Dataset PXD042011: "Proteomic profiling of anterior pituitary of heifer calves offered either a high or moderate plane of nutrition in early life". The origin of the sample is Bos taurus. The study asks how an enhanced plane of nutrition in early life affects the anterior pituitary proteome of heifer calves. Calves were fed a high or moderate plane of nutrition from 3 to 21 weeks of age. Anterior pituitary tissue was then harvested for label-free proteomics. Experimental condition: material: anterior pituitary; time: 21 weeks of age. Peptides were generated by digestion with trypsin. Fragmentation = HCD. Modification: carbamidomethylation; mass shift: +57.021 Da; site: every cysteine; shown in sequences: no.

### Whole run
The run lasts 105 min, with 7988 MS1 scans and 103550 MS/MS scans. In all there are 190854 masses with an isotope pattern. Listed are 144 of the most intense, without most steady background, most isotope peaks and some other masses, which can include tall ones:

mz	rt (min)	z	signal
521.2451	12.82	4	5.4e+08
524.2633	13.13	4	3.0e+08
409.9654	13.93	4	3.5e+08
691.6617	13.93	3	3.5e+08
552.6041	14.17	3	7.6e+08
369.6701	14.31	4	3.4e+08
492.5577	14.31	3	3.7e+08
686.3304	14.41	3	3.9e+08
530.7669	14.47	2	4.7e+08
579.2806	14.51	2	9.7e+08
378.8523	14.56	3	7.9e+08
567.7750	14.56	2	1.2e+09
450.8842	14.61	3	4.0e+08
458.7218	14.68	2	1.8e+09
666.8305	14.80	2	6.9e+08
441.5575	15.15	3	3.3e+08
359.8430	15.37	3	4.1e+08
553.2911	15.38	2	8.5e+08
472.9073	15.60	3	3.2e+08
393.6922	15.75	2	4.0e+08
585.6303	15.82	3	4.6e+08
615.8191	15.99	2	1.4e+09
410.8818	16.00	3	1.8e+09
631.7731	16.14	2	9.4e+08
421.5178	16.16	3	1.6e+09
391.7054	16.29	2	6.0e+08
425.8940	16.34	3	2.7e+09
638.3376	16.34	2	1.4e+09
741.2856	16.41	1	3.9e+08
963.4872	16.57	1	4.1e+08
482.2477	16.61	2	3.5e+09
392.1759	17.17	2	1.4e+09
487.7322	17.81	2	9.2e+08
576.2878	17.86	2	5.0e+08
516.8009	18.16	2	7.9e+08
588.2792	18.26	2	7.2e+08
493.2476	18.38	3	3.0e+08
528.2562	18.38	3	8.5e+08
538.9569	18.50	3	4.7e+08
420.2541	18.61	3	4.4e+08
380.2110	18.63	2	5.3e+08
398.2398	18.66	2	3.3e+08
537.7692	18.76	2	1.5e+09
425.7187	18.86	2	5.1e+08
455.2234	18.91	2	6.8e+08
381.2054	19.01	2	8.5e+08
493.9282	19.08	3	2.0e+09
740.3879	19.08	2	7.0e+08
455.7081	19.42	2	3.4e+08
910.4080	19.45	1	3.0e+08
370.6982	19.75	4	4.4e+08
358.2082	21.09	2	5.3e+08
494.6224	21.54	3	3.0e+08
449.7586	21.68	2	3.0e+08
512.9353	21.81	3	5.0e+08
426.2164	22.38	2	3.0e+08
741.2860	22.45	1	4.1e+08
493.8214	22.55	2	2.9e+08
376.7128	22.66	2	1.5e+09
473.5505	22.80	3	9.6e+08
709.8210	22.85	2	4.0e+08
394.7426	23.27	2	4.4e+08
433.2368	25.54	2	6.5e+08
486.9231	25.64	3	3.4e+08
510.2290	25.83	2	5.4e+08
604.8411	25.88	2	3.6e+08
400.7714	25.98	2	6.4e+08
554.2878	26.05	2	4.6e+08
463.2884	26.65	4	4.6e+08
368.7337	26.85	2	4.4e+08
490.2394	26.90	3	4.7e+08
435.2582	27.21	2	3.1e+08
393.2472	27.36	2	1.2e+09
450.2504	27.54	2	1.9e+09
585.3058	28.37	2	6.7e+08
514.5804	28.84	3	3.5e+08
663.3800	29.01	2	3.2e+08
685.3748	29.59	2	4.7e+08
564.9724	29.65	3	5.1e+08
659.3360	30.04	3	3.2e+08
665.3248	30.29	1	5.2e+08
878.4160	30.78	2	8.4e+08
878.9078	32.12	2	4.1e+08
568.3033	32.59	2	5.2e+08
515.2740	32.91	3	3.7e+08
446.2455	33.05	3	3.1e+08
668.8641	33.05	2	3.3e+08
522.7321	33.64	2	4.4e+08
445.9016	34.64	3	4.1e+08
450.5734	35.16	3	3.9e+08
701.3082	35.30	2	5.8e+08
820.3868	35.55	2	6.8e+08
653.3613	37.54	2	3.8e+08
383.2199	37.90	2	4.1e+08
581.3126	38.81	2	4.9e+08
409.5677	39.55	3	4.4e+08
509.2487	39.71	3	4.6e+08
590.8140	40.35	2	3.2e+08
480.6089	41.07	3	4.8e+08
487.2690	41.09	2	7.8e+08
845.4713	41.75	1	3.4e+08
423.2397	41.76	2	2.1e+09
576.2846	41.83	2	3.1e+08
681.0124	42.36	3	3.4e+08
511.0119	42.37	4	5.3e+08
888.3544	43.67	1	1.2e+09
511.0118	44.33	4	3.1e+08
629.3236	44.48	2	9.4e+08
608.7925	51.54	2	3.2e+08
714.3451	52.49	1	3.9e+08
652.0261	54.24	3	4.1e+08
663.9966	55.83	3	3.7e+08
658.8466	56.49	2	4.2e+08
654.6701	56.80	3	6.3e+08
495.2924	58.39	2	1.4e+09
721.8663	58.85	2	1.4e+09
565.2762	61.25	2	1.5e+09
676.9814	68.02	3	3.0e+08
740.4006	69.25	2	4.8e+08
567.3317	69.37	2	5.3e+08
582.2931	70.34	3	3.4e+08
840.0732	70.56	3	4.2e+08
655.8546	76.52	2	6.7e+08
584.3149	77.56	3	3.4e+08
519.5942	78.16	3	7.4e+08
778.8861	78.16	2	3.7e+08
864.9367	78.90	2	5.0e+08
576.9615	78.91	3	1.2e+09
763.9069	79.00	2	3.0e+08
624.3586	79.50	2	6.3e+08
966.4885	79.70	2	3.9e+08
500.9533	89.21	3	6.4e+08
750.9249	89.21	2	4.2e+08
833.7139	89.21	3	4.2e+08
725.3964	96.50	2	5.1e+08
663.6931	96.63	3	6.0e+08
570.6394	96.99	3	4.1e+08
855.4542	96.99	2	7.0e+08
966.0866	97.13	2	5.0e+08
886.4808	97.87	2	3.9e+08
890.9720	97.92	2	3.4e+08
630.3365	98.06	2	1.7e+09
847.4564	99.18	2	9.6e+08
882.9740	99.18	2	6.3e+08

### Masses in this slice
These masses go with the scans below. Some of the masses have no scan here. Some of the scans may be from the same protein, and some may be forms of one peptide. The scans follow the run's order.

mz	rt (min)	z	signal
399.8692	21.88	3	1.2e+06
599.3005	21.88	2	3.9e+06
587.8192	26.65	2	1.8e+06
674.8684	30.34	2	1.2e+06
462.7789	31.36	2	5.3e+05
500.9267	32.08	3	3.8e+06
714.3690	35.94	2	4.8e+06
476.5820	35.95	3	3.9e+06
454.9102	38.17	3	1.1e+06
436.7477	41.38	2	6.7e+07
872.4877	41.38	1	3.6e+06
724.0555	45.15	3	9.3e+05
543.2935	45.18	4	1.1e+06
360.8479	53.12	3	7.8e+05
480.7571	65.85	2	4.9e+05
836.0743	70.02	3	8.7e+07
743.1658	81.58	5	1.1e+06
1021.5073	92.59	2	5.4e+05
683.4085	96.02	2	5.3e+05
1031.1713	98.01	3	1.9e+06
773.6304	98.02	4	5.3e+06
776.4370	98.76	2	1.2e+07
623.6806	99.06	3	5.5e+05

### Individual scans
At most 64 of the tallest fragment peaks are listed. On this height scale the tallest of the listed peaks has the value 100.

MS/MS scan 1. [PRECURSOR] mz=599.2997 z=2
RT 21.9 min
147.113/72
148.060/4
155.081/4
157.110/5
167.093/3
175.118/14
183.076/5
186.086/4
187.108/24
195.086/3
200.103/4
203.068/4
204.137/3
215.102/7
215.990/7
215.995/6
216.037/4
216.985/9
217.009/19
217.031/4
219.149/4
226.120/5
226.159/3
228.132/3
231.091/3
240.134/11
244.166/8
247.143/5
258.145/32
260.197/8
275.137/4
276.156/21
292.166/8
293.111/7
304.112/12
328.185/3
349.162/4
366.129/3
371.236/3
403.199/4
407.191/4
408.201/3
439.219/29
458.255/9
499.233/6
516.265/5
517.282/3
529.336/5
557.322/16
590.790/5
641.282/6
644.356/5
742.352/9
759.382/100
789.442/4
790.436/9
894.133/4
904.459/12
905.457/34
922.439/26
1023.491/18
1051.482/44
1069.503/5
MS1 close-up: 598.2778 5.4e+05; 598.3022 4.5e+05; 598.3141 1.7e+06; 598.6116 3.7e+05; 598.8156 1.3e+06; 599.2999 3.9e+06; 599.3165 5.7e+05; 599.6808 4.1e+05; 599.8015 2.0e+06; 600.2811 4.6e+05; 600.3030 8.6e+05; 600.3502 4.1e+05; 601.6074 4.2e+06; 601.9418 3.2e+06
Leading candidate: RMGIVSDYEK
Confidence in the match: 0.99
From: Ubiquitin-like modifier-activating enzyme 5 (UBA5, A7MAZ3)
Ion assignments:
  147.11 y(1) +K
  276.16 y(2) +E
  439.22 y(3) +Y
  641.28 y(5) +SD
  458.26 b(4)
  557.32 b(5) +V
  644.36 b(6) +S
  759.38 b(7) +D
  922.44 b(8) +Y
  1051.48 b(9) +E
  258.15 y(2)-H2O
  1023.49 y(9)-H2O
  742.35 b(7)-NH3
  590.79 precursor-NH3++
  187.11 internal VS
  203.07 internal SD
  293.11 internal YE
  366.13 internal SDY

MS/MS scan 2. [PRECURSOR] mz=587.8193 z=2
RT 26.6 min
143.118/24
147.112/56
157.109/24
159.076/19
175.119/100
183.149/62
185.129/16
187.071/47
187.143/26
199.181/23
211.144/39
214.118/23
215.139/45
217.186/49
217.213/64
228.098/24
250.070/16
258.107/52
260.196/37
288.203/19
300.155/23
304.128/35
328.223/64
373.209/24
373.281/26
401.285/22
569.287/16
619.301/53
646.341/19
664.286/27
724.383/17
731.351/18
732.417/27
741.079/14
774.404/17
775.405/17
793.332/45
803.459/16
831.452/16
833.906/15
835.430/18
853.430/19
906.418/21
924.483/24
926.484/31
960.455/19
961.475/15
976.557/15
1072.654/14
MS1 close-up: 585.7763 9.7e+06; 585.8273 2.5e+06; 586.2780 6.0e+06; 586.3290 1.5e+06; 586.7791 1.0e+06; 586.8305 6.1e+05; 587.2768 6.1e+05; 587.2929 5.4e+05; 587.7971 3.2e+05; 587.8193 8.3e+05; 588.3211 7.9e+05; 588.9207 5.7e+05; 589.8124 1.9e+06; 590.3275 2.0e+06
Leading candidate: unidentified

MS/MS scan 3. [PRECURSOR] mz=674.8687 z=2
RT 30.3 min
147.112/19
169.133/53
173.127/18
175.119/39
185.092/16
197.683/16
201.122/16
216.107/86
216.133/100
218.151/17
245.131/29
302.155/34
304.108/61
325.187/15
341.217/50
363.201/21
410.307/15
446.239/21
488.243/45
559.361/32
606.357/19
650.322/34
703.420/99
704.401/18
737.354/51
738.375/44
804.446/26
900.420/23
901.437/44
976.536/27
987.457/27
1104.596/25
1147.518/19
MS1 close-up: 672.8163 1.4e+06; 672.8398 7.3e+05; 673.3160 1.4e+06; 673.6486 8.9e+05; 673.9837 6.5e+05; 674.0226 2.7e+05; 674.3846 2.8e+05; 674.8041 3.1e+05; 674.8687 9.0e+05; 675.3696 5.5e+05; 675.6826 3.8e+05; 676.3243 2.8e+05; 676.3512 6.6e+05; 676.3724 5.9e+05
Leading candidate: LMGATATPPPAPPK
Confidence in the match: 0.99
From: UAP56-interacting factor (FYTTD1, Q17QU6)
Ion assignments:
  147.11 y(1) +K
  341.22 y(3) +PP
  606.36 y(6) +PPA
  703.42 y(7) +P
  804.45 y(8) +T
  976.54 y(10) +TA
  1104.60 y(12) +GA
  245.13 b(2) +LM
  302.16 b(3) +G
  363.20 internal PPPA

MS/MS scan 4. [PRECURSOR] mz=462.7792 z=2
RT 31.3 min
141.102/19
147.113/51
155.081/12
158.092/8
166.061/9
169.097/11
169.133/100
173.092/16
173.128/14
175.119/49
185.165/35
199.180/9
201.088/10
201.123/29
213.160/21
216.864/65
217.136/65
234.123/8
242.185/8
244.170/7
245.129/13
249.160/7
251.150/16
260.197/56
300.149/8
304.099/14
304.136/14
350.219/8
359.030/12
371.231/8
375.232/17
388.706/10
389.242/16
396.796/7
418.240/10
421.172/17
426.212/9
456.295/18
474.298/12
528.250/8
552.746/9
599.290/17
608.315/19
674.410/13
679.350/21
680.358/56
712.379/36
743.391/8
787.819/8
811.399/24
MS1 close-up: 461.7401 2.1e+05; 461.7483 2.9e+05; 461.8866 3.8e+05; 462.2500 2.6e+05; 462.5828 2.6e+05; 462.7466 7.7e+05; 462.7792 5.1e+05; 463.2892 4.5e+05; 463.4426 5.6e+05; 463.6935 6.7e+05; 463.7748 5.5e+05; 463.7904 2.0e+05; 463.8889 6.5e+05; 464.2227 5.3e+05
Leading candidate: IHVTVDLK
Confidence in the match: 0.95
From: GDP-mannose 4,6 dehydratase (GMDS, A0AAA9TUZ6)
Ion assignments:
  147.11 y(1) +K
  260.20 y(2) +L
  674.41 y(6)
  251.15 b(2) +IH
  350.22 b(3) +V
  242.19 y(2)-H2O

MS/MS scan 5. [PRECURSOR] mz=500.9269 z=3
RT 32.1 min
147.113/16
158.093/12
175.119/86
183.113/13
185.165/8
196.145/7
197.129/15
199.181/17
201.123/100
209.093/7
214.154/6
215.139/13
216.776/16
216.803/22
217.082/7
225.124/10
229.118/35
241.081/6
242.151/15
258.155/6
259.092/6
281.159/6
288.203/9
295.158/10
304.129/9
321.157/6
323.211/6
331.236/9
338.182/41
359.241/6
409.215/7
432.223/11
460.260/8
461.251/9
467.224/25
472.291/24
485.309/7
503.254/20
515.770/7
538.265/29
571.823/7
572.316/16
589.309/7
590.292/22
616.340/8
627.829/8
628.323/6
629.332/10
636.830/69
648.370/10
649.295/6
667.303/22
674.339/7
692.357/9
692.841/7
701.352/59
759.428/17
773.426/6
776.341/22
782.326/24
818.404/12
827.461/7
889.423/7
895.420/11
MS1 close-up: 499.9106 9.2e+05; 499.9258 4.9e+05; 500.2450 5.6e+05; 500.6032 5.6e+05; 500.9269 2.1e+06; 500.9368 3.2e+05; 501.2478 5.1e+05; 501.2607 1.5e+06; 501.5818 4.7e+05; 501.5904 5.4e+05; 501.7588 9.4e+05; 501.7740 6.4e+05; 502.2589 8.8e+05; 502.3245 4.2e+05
Leading candidate: VEELERELAQER
Confidence in the match: 0.99
From: Ubiquitin-like modifier-activating enzyme 5 (UBA5, A7MAZ3)
Ion assignments:
  175.12 y(1) +R
  432.22 y(3) +QE
  503.25 y(4) +A
  616.34 y(5) +L
  515.77 y(8)++ +ERE
  572.32 y(9)++ +L
  636.83 y(10)++ +E
  701.35 y(11)++ +E
  229.12 b(2) +VE
  158.09 y(1)-NH3
  627.83 y(10)-H2O++
  628.32 y(10)-NH3++
  692.84 y(11)-NH3++
  201.12 a(2)
  241.08 internal EE-H2O
  259.09 internal EE
Another precursor seems to contribute: QLVHELDEAEYR, charge 3, m/z 501.25; its peaks: b(2) 242.15, y(2) 338.18, y(3) 467.22, y(4) 538.27, y(5) 667.30, y(7) 895.42

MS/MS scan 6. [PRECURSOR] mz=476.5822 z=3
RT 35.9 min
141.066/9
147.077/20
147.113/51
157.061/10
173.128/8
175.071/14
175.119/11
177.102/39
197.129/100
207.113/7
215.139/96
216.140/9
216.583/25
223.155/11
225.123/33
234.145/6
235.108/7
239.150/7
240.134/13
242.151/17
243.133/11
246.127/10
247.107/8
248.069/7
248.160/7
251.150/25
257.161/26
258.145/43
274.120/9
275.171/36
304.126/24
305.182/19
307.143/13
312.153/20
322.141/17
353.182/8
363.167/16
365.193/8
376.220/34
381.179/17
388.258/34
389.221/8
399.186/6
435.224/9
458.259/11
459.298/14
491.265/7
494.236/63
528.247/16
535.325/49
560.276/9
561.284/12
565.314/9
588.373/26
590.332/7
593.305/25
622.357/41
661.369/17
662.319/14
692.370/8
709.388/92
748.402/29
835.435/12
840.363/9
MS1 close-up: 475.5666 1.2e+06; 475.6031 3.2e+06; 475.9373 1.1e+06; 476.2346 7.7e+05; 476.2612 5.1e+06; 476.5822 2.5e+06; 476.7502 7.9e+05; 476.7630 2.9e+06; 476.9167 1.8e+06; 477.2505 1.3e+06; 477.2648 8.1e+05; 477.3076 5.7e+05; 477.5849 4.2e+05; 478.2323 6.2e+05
Leading candidate: HLGGEVSCLVAGTK
Confidence in the match: 0.99
From: Electron transfer flavoprotein subunit alpha, mitochondrial (ETFA, Q2KJE4)
Ion assignments:
  147.11 y(1) +K
  248.16 y(2) +T
  305.18 y(3) +G
  376.22 y(4) +A
  588.37 y(6) +LV
  748.40 y(7) +C
  835.44 y(8) +S
  251.15 b(2) +HL
  365.19 b(4) +GG
  494.24 b(5) +E
  593.31 b(6) +V
  840.36 b(8) +SC
  458.26 y(5)-NH3
  223.16 a(2)

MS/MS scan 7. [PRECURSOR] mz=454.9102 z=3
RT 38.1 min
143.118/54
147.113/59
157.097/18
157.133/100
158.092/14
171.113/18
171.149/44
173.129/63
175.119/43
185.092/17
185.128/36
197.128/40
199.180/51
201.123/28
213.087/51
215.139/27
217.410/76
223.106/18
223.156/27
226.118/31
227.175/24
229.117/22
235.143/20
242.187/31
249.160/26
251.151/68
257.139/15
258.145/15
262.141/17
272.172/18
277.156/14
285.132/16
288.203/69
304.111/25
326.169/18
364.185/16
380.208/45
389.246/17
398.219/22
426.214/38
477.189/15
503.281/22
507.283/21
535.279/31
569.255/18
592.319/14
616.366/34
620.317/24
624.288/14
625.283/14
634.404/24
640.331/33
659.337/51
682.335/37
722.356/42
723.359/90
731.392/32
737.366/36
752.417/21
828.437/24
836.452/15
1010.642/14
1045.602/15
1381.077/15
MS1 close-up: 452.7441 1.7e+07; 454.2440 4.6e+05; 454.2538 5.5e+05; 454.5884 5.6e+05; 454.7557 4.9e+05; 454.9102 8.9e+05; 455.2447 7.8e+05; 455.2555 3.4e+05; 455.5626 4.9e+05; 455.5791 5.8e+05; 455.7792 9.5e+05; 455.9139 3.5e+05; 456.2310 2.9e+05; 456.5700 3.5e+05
Leading candidate: HLFHPDLLQDK
Confidence in the match: 0.99
From: Peroxisomal 2,4-dienoyl-CoA reductase [(3E)-enoyl-CoA-producing] (DECR2, Q3ZBW6)
Ion assignments:
  147.11 y(1) +K
  262.14 y(2) +D
  503.28 y(4) +LQ
  616.37 y(5) +L
  731.39 y(6) +D
  828.44 y(7) +P
  251.15 b(2) +HL
  398.22 b(3) +F
  535.28 b(4) +H
  380.21 b(3)-H2O
  223.16 a(2)
  507.28 a(4)

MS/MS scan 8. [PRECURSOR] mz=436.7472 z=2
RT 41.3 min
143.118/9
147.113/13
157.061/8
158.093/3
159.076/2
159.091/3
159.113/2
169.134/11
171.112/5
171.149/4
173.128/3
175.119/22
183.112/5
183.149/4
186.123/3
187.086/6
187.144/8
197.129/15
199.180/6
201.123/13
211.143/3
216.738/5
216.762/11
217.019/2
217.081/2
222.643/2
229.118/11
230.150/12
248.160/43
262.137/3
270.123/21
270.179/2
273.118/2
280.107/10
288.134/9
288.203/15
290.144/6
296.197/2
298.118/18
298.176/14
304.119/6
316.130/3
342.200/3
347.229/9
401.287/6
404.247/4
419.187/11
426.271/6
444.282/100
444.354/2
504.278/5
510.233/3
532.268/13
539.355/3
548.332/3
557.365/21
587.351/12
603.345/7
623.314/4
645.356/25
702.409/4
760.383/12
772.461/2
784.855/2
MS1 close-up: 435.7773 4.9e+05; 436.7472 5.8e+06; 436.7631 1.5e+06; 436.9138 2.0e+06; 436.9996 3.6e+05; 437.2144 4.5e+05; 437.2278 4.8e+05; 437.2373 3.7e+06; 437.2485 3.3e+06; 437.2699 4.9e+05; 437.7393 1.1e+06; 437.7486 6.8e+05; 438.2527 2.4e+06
Leading candidate: EWLPVTK
Confidence in the match: 0.95
From: Small ribosomal subunit protein uS5 (RPS2, O18789)
Ion assignments:
  147.11 y(1) +K
  248.16 y(2) +T
  347.23 y(3) +V
  444.28 y(4) +P
  222.64 y(4)++
  557.37 y(5) +L
  316.13 b(2) +EW
  230.15 y(2)-H2O
  426.27 y(4)-H2O
  539.36 y(5)-H2O
  270.18 y(5)-H2O++
  298.12 b(2)-H2O
  288.13 a(2)
  169.13 internal PV-CO
  173.13 internal VT-CO
  183.11 internal VT-H2O
  183.15 internal LP-CO
  197.13 internal PV
  201.12 internal VT
  211.14 internal LP
  298.18 internal PVT
  159.09 imm(W)

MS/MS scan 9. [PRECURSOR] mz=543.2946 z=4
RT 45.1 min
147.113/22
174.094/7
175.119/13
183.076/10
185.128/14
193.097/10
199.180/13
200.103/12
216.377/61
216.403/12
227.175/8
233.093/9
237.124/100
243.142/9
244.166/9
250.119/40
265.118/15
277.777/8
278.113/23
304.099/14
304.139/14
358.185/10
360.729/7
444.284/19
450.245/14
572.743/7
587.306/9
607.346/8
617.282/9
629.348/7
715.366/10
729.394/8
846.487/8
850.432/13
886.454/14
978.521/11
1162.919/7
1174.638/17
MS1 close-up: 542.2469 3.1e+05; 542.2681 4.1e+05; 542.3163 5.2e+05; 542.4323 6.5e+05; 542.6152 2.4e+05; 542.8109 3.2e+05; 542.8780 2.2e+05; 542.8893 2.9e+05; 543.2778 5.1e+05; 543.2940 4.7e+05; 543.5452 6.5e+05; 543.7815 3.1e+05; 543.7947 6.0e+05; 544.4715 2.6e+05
Leading candidate: TYNYVNKLPVKNEYPSIK
Confidence in the match: 0.90
From: NPC intracellular cholesterol transporter 2 (NPC2, P79345)
Ion assignments:
  147.11 y(1) +K
  444.28 y(4) +PSI
  607.35 y(5) +Y
  850.43 y(7) +NE
  978.52 y(8) +K
  1174.64 y(10) +PV
  265.12 b(2) +TY
  237.12 a(2)

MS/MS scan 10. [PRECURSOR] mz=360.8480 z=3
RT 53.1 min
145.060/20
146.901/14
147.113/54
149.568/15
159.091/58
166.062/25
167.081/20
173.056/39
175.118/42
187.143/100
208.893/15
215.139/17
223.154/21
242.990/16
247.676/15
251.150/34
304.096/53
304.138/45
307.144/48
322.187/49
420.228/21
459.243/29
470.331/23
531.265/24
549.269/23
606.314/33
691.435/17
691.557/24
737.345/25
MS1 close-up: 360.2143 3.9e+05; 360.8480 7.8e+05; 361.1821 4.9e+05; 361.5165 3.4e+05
Leading candidate: TIEMFHFR
Confidence in the match: 0.99
From: Acyl-coenzyme A thioesterase 11 (ACOT11, A0A3Q1M171)
Ion assignments:
  175.12 y(1) +R
  322.19 y(2) +F
  459.24 y(3) +H
  606.31 y(4) +F
  737.35 y(5) +M
  215.14 b(2) +TI
  187.14 a(2)

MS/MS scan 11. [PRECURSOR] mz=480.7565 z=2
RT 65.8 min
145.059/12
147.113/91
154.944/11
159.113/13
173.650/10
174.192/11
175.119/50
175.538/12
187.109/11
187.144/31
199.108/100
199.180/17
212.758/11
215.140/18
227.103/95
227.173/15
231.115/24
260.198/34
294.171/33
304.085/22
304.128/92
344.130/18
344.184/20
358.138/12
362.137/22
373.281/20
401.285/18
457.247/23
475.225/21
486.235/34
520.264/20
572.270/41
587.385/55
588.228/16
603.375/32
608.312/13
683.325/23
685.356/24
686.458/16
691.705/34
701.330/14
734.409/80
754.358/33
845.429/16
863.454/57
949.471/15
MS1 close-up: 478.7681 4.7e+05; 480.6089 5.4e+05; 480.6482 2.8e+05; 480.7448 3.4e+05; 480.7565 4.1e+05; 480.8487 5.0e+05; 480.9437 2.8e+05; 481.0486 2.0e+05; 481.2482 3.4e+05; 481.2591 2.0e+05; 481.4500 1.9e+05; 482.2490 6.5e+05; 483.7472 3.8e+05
Leading candidate: PEMTELLK
Confidence in the match: 0.99
From: Electron transfer flavoprotein subunit alpha, mitochondrial (ETFA, Q2KJE4)
Ion assignments:
  147.11 y(1) +K
  260.20 y(2) +L
  373.28 y(3) +L
  603.38 y(5) +TE
  734.41 y(6) +M
  863.45 y(7) +E
  227.10 b(2) +PE
  358.14 b(3) +M
  588.23 b(5) +TE
  701.33 b(6) +L
  845.43 y(7)-H2O
  199.11 a(2)
  344.13 internal EMT-H2O
  344.18 internal TEL
  362.14 internal EMT
  475.23 internal MTEL

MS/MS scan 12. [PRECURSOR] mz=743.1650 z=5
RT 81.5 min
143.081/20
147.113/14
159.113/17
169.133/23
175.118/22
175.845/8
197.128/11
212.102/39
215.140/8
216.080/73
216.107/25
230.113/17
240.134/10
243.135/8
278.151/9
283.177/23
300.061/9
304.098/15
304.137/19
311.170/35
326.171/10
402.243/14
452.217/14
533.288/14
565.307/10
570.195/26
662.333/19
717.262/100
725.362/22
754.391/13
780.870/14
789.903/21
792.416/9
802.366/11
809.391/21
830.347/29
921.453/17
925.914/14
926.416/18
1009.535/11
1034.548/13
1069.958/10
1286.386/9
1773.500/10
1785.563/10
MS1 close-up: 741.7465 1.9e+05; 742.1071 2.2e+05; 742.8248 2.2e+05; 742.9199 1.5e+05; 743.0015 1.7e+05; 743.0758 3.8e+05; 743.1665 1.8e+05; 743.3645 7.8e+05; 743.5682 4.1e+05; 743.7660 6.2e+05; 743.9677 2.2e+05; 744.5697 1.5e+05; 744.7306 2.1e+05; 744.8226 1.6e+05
Leading candidate: AASVPVEFQEHHLSEVQNMASEEKLEQVLSSMK
Confidence in the match: 0.90
From: Isocitrate dehydrogenase [NAD] subunit beta, mitochondrial (IDH3B, O77784)
Ion assignments:
  147.11 y(1) +K
  278.15 y(2) +M
  452.22 y(4) +SS
  565.31 y(5) +L
  792.42 y(7) +QV
  921.45 y(8) +E
  1034.55 y(9) +L
  754.39 y(13)++
  789.90 y(14)++ +A
  143.08 b(2) +AA
  230.11 b(3) +S
  212.10 b(3)-H2O
  311.17 b(4)-H2O
  326.17 internal PVE
Another precursor seems to contribute: HGMDEFISSNPCNFDHASLFEMVQR, charge 4, m/z 742.83; its peaks: y(1) 175.12, y(3) 402.24, y(4) 533.29, b(5) 570.20, b(6) 717.26, y(6) 809.39, b(7) 830.35

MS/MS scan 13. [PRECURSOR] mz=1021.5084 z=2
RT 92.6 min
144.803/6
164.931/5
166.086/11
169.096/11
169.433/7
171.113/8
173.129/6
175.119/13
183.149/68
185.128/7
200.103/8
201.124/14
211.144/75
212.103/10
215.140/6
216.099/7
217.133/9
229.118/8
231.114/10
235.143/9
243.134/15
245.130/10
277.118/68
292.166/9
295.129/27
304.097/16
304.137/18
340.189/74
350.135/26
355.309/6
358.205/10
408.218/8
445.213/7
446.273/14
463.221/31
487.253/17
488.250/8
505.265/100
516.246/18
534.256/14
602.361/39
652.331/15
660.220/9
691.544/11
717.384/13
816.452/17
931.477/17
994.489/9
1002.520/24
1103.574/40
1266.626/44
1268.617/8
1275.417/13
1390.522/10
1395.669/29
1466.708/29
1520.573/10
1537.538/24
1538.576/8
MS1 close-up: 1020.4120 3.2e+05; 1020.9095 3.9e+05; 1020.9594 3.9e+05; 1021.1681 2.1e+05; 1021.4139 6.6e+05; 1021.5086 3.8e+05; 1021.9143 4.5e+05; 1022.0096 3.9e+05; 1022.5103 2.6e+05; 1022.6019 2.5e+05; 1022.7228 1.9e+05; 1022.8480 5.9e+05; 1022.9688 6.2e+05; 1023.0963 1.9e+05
Leading candidate: ISFDLAEYTADVDGVGTLR
Confidence in the match: 0.99
From: GDP-mannose 4,6 dehydratase (GMDS, A0AAA9TUZ6)
Ion assignments:
  175.12 y(1) +R
  446.27 y(4) +GTL
  602.36 y(6) +GV
  717.38 y(7) +D
  816.45 y(8) +V
  931.48 y(9) +D
  1002.52 y(10) +A
  1103.57 y(11) +T
  1266.63 y(12) +Y
  1395.67 y(13) +E
  1466.71 y(14) +A
  201.12 b(2) +IS
  463.22 b(4) +FD
  445.21 b(4)-H2O
  173.13 a(2)
  350.14 internal SFD

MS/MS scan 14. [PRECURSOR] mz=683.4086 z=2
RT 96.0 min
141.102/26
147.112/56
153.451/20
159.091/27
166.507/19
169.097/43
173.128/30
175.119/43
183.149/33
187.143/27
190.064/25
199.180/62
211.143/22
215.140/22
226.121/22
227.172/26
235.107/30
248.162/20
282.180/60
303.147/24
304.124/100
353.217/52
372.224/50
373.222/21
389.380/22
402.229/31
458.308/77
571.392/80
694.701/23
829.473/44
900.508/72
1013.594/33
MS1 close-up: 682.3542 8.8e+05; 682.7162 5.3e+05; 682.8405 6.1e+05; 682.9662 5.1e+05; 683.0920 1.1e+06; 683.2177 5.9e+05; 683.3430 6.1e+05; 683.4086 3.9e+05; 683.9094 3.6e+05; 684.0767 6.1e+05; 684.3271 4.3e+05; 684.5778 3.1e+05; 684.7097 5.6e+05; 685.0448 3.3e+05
Leading candidate: APLAIAAAVEQALK
Confidence in the match: 0.90
From: Peroxisomal 2,4-dienoyl-CoA reductase [(3E)-enoyl-CoA-producing] (DECR2, Q3ZBW6)
Ion assignments:
  147.11 y(1) +K
  829.47 y(8)
  900.51 y(9) +A
  1013.59 y(10) +I
  169.10 b(2) +AP
  282.18 b(3) +L
  353.22 b(4) +A
  141.10 a(2)

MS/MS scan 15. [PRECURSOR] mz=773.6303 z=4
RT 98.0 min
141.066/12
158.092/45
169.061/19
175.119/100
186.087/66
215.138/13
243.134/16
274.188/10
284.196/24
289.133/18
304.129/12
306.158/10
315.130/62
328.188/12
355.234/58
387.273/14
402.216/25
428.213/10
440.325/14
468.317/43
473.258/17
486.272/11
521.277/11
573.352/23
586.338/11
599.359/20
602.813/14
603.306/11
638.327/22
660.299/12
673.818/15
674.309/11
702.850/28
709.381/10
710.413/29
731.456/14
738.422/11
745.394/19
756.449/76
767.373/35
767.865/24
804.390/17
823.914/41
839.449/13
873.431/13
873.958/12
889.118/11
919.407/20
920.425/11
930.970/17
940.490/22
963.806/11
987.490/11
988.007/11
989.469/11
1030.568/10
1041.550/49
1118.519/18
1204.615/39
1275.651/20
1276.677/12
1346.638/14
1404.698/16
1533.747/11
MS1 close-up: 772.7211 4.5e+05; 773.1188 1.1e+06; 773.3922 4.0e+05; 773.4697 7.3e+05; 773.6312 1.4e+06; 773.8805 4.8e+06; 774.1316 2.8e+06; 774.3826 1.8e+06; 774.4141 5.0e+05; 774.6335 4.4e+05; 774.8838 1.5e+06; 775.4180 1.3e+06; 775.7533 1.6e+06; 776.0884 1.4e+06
Leading candidate: NAEIGNKDFELDVLEEAYTTEHWLVR
Confidence in the match: 0.99
From: Dolichyl-diphosphooligosaccharide--protein glycosyltransferase subunit STT3A (STT3A, Q2KJI2)
Ion assignments:
  175.12 y(1) +R
  274.19 y(2) +V
  387.27 y(3) +L
  573.35 y(4) +W
  710.41 y(5) +H
  839.45 y(6) +E
  940.49 y(7) +T
  1041.55 y(8) +T
  521.28 y(8)++
  1204.62 y(9) +Y
  602.81 y(9)++
  402.22 y(9)+++
  1275.65 y(10) +A
  638.33 y(10)++
  1404.70 y(11) +E
  702.85 y(11)++
  1533.75 y(12) +E
  767.37 y(12)++
  823.91 y(13)++ +L
  930.97 y(15)++ +DV
  987.49 y(16)++ +L
  186.09 b(2) +NA
  315.13 b(3) +E
  428.21 b(4) +I
  989.47 b(9)
  1118.52 b(10) +E
  1346.64 b(12) +LD
  673.82 b(12)++
  169.06 b(2)-NH3
  158.09 a(2)
  215.14 internal EI-CO
  243.13 internal EI
  328.19 internal LDV

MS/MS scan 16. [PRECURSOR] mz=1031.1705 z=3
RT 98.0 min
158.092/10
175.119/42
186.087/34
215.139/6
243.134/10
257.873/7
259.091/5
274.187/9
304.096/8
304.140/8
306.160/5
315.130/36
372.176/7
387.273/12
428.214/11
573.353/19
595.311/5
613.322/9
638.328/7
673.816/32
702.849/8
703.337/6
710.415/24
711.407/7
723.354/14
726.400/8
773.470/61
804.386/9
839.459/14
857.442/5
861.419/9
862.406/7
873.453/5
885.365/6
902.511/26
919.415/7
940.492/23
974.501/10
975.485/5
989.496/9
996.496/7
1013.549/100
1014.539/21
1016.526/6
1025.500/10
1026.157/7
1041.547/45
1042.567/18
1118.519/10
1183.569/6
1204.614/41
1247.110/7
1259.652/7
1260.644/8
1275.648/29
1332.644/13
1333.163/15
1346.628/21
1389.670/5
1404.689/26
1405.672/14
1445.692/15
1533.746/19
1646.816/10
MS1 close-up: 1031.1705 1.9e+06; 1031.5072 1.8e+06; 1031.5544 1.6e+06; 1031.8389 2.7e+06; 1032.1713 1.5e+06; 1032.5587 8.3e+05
Same neutral mass as scan 15, at another charge and at about the same time. Shared peaks include scan 15's y(7), y(8), y(9), y(10), y(10)++, y(11), y(11)++ and y(12).
Leading candidate: NAEIGNKDFELDVLEEAYTTEHWLVR
Confidence in the match: 0.99
From: Dolichyl-diphosphooligosaccharide--protein glycosyltransferase subunit STT3A (STT3A, Q2KJI2)
Ion assignments:
  175.12 y(1) +R
  274.19 y(2) +V
  387.27 y(3) +L
  573.35 y(4) +W
  710.42 y(5) +H
  839.46 y(6) +E
  940.49 y(7) +T
  1041.55 y(8) +T
  1204.61 y(9) +Y
  1275.65 y(10) +A
  638.33 y(10)++
  1404.69 y(11) +E
  702.85 y(11)++
  1533.75 y(12) +E
  1646.82 y(13) +L
  873.45 y(14)++ +V
  1247.11 y(20)++
  1332.64 y(22)++ +GN
  186.09 b(2) +NA
  315.13 b(3) +E
  428.21 b(4) +I
  1118.52 b(10)
  1346.63 b(12) +LD
  673.82 b(12)++
  1445.69 b(13) +V
  723.35 b(13)++
  158.09 a(2)
  1025.50 precursor-NH3+++
  215.14 internal EI-CO
  243.13 internal EI
  259.09 internal EE
  372.18 internal LEE

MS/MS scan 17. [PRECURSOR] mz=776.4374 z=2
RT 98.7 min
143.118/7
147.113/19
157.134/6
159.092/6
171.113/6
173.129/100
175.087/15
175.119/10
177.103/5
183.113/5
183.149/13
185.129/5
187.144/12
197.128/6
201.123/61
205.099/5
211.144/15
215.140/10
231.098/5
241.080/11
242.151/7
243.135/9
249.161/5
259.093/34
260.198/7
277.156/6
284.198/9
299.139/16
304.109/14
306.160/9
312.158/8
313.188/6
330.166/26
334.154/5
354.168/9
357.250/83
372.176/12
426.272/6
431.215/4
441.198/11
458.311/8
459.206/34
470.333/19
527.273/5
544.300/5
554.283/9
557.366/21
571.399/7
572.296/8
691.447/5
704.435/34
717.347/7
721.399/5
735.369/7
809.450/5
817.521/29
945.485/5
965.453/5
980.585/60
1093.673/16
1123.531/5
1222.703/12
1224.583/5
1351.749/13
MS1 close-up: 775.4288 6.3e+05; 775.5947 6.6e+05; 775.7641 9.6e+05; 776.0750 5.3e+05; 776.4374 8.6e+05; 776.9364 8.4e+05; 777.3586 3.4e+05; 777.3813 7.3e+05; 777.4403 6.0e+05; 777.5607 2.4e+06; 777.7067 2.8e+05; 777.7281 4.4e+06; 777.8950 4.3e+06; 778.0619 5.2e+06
Leading candidate: SLEEIYLFSLPIK
Confidence in the match: 0.99
From: Small ribosomal subunit protein uS5 (RPS2, O18789)
Ion assignments:
  147.11 y(1) +K
  260.20 y(2) +I
  357.25 y(3) +P
  470.33 y(4) +L
  557.37 y(5) +S
  704.44 y(6) +F
  817.52 y(7) +L
  980.59 y(8) +Y
  1093.67 y(9) +I
  1222.70 y(10) +E
  1351.75 y(11) +E
  201.12 b(2) +SL
  330.17 b(3) +E
  459.21 b(4) +E
  572.30 b(5) +I
  183.11 b(2)-H2O
  312.16 b(3)-H2O
  441.20 b(4)-H2O
  554.28 b(5)-H2O
  717.35 b(6)-H2O
  173.13 a(2)
  431.22 a(4)
  544.30 a(5)
  183.15 internal LP-CO
  211.14 internal LP
  215.14 internal LE-CO
  231.10 internal EE-CO
  241.08 internal EE-H2O
  243.14 internal LE
  249.16 internal IY-CO
  259.09 internal EE
  277.16 internal IY
  354.17 internal LEE-H2O
  372.18 internal LEE

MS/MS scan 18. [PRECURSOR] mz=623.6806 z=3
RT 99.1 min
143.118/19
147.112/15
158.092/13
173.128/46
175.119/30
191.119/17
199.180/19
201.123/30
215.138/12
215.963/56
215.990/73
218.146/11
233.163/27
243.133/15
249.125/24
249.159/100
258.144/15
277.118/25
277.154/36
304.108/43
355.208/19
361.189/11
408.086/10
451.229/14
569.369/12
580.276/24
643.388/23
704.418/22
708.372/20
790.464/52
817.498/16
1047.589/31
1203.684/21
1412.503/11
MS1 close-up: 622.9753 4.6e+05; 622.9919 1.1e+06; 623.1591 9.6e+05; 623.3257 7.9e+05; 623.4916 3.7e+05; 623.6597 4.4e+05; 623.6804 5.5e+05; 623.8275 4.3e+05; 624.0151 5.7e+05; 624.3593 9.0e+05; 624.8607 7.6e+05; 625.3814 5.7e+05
Leading candidate: YLEFISDAIIHVLHAK
Confidence in the match: 0.90
From: Myoglobin (MB, P02192)
Ion assignments:
  147.11 y(1) +K
  218.15 y(2) +A
  355.21 y(3) +H
  704.42 y(6) +HVL
  817.50 y(7) +I
  1203.68 y(11)
  277.15 b(2) +YL
  201.12 y(2)-NH3
  249.16 a(2)

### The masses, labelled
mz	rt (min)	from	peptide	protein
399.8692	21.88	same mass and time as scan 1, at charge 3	RMGIVSDYEK	UBA5
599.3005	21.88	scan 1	RMGIVSDYEK	UBA5
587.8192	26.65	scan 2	no label	-
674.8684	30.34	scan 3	LMGATATPPPAPPK	FYTTD1
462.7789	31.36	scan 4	IHVTVDLK	GMDS
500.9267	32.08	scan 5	VEELERELAQER	UBA5
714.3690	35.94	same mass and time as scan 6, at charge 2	HLGGEVSCLVAGTK	ETFA
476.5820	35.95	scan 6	HLGGEVSCLVAGTK	ETFA
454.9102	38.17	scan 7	HLFHPDLLQDK	DECR2
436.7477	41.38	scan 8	EWLPVTK	RPS2
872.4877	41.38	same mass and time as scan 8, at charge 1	EWLPVTK	RPS2
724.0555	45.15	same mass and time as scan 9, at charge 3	TYNYVNKLPVKNEYPSIK	NPC2
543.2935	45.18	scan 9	TYNYVNKLPVKNEYPSIK	NPC2
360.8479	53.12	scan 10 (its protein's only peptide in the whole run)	TIEMFHFR	ACOT11 (rests on one peptide)
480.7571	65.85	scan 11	PEMTELLK	ETFA
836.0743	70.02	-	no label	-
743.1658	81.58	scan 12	AASVPVEFQEHHLSEVQNMASEEKLEQVLSSMK	IDH3B
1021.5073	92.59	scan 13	ISFDLAEYTADVDGVGTLR	GMDS
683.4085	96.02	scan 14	APLAIAAAVEQALK	DECR2
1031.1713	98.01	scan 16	NAEIGNKDFELDVLEEAYTTEHWLVR	STT3A
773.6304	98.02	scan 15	NAEIGNKDFELDVLEEAYTTEHWLVR	STT3A
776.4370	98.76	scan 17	SLEEIYLFSLPIK	RPS2
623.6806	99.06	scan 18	YLEFISDAIIHVLHAK	MB

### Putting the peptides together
- Scans 1 and 5: 2 peptides of Ubiquitin-like modifier-activating enzyme 5 (UBA5, A7MAZ3). These scans cover residues 12-23 and 61-70 of its 404 residues.
- Scans 4 and 13: 2 peptides of GDP-mannose 4,6 dehydratase (GMDS, A0AAA9TUZ6). These scans cover residues 116-134 and 315-322 of its 421 residues.
- Scans 6 and 11: 2 peptides of Electron transfer flavoprotein subunit alpha, mitochondrial (ETFA, Q2KJE4). These scans cover residues 46-59 and 324-331 of its 333 residues.
- Scans 7 and 14: 2 peptides of Peroxisomal 2,4-dienoyl-CoA reductase [(3E)-enoyl-CoA-producing] (DECR2, Q3ZBW6). These scans cover residues 19-29 and 89-102 of its 226 residues.
- Scans 8 and 17: 2 peptides of Small ribosomal subunit protein uS5 (RPS2, O18789). These scans cover residues 59-65 and 77-89 of its 293 residues.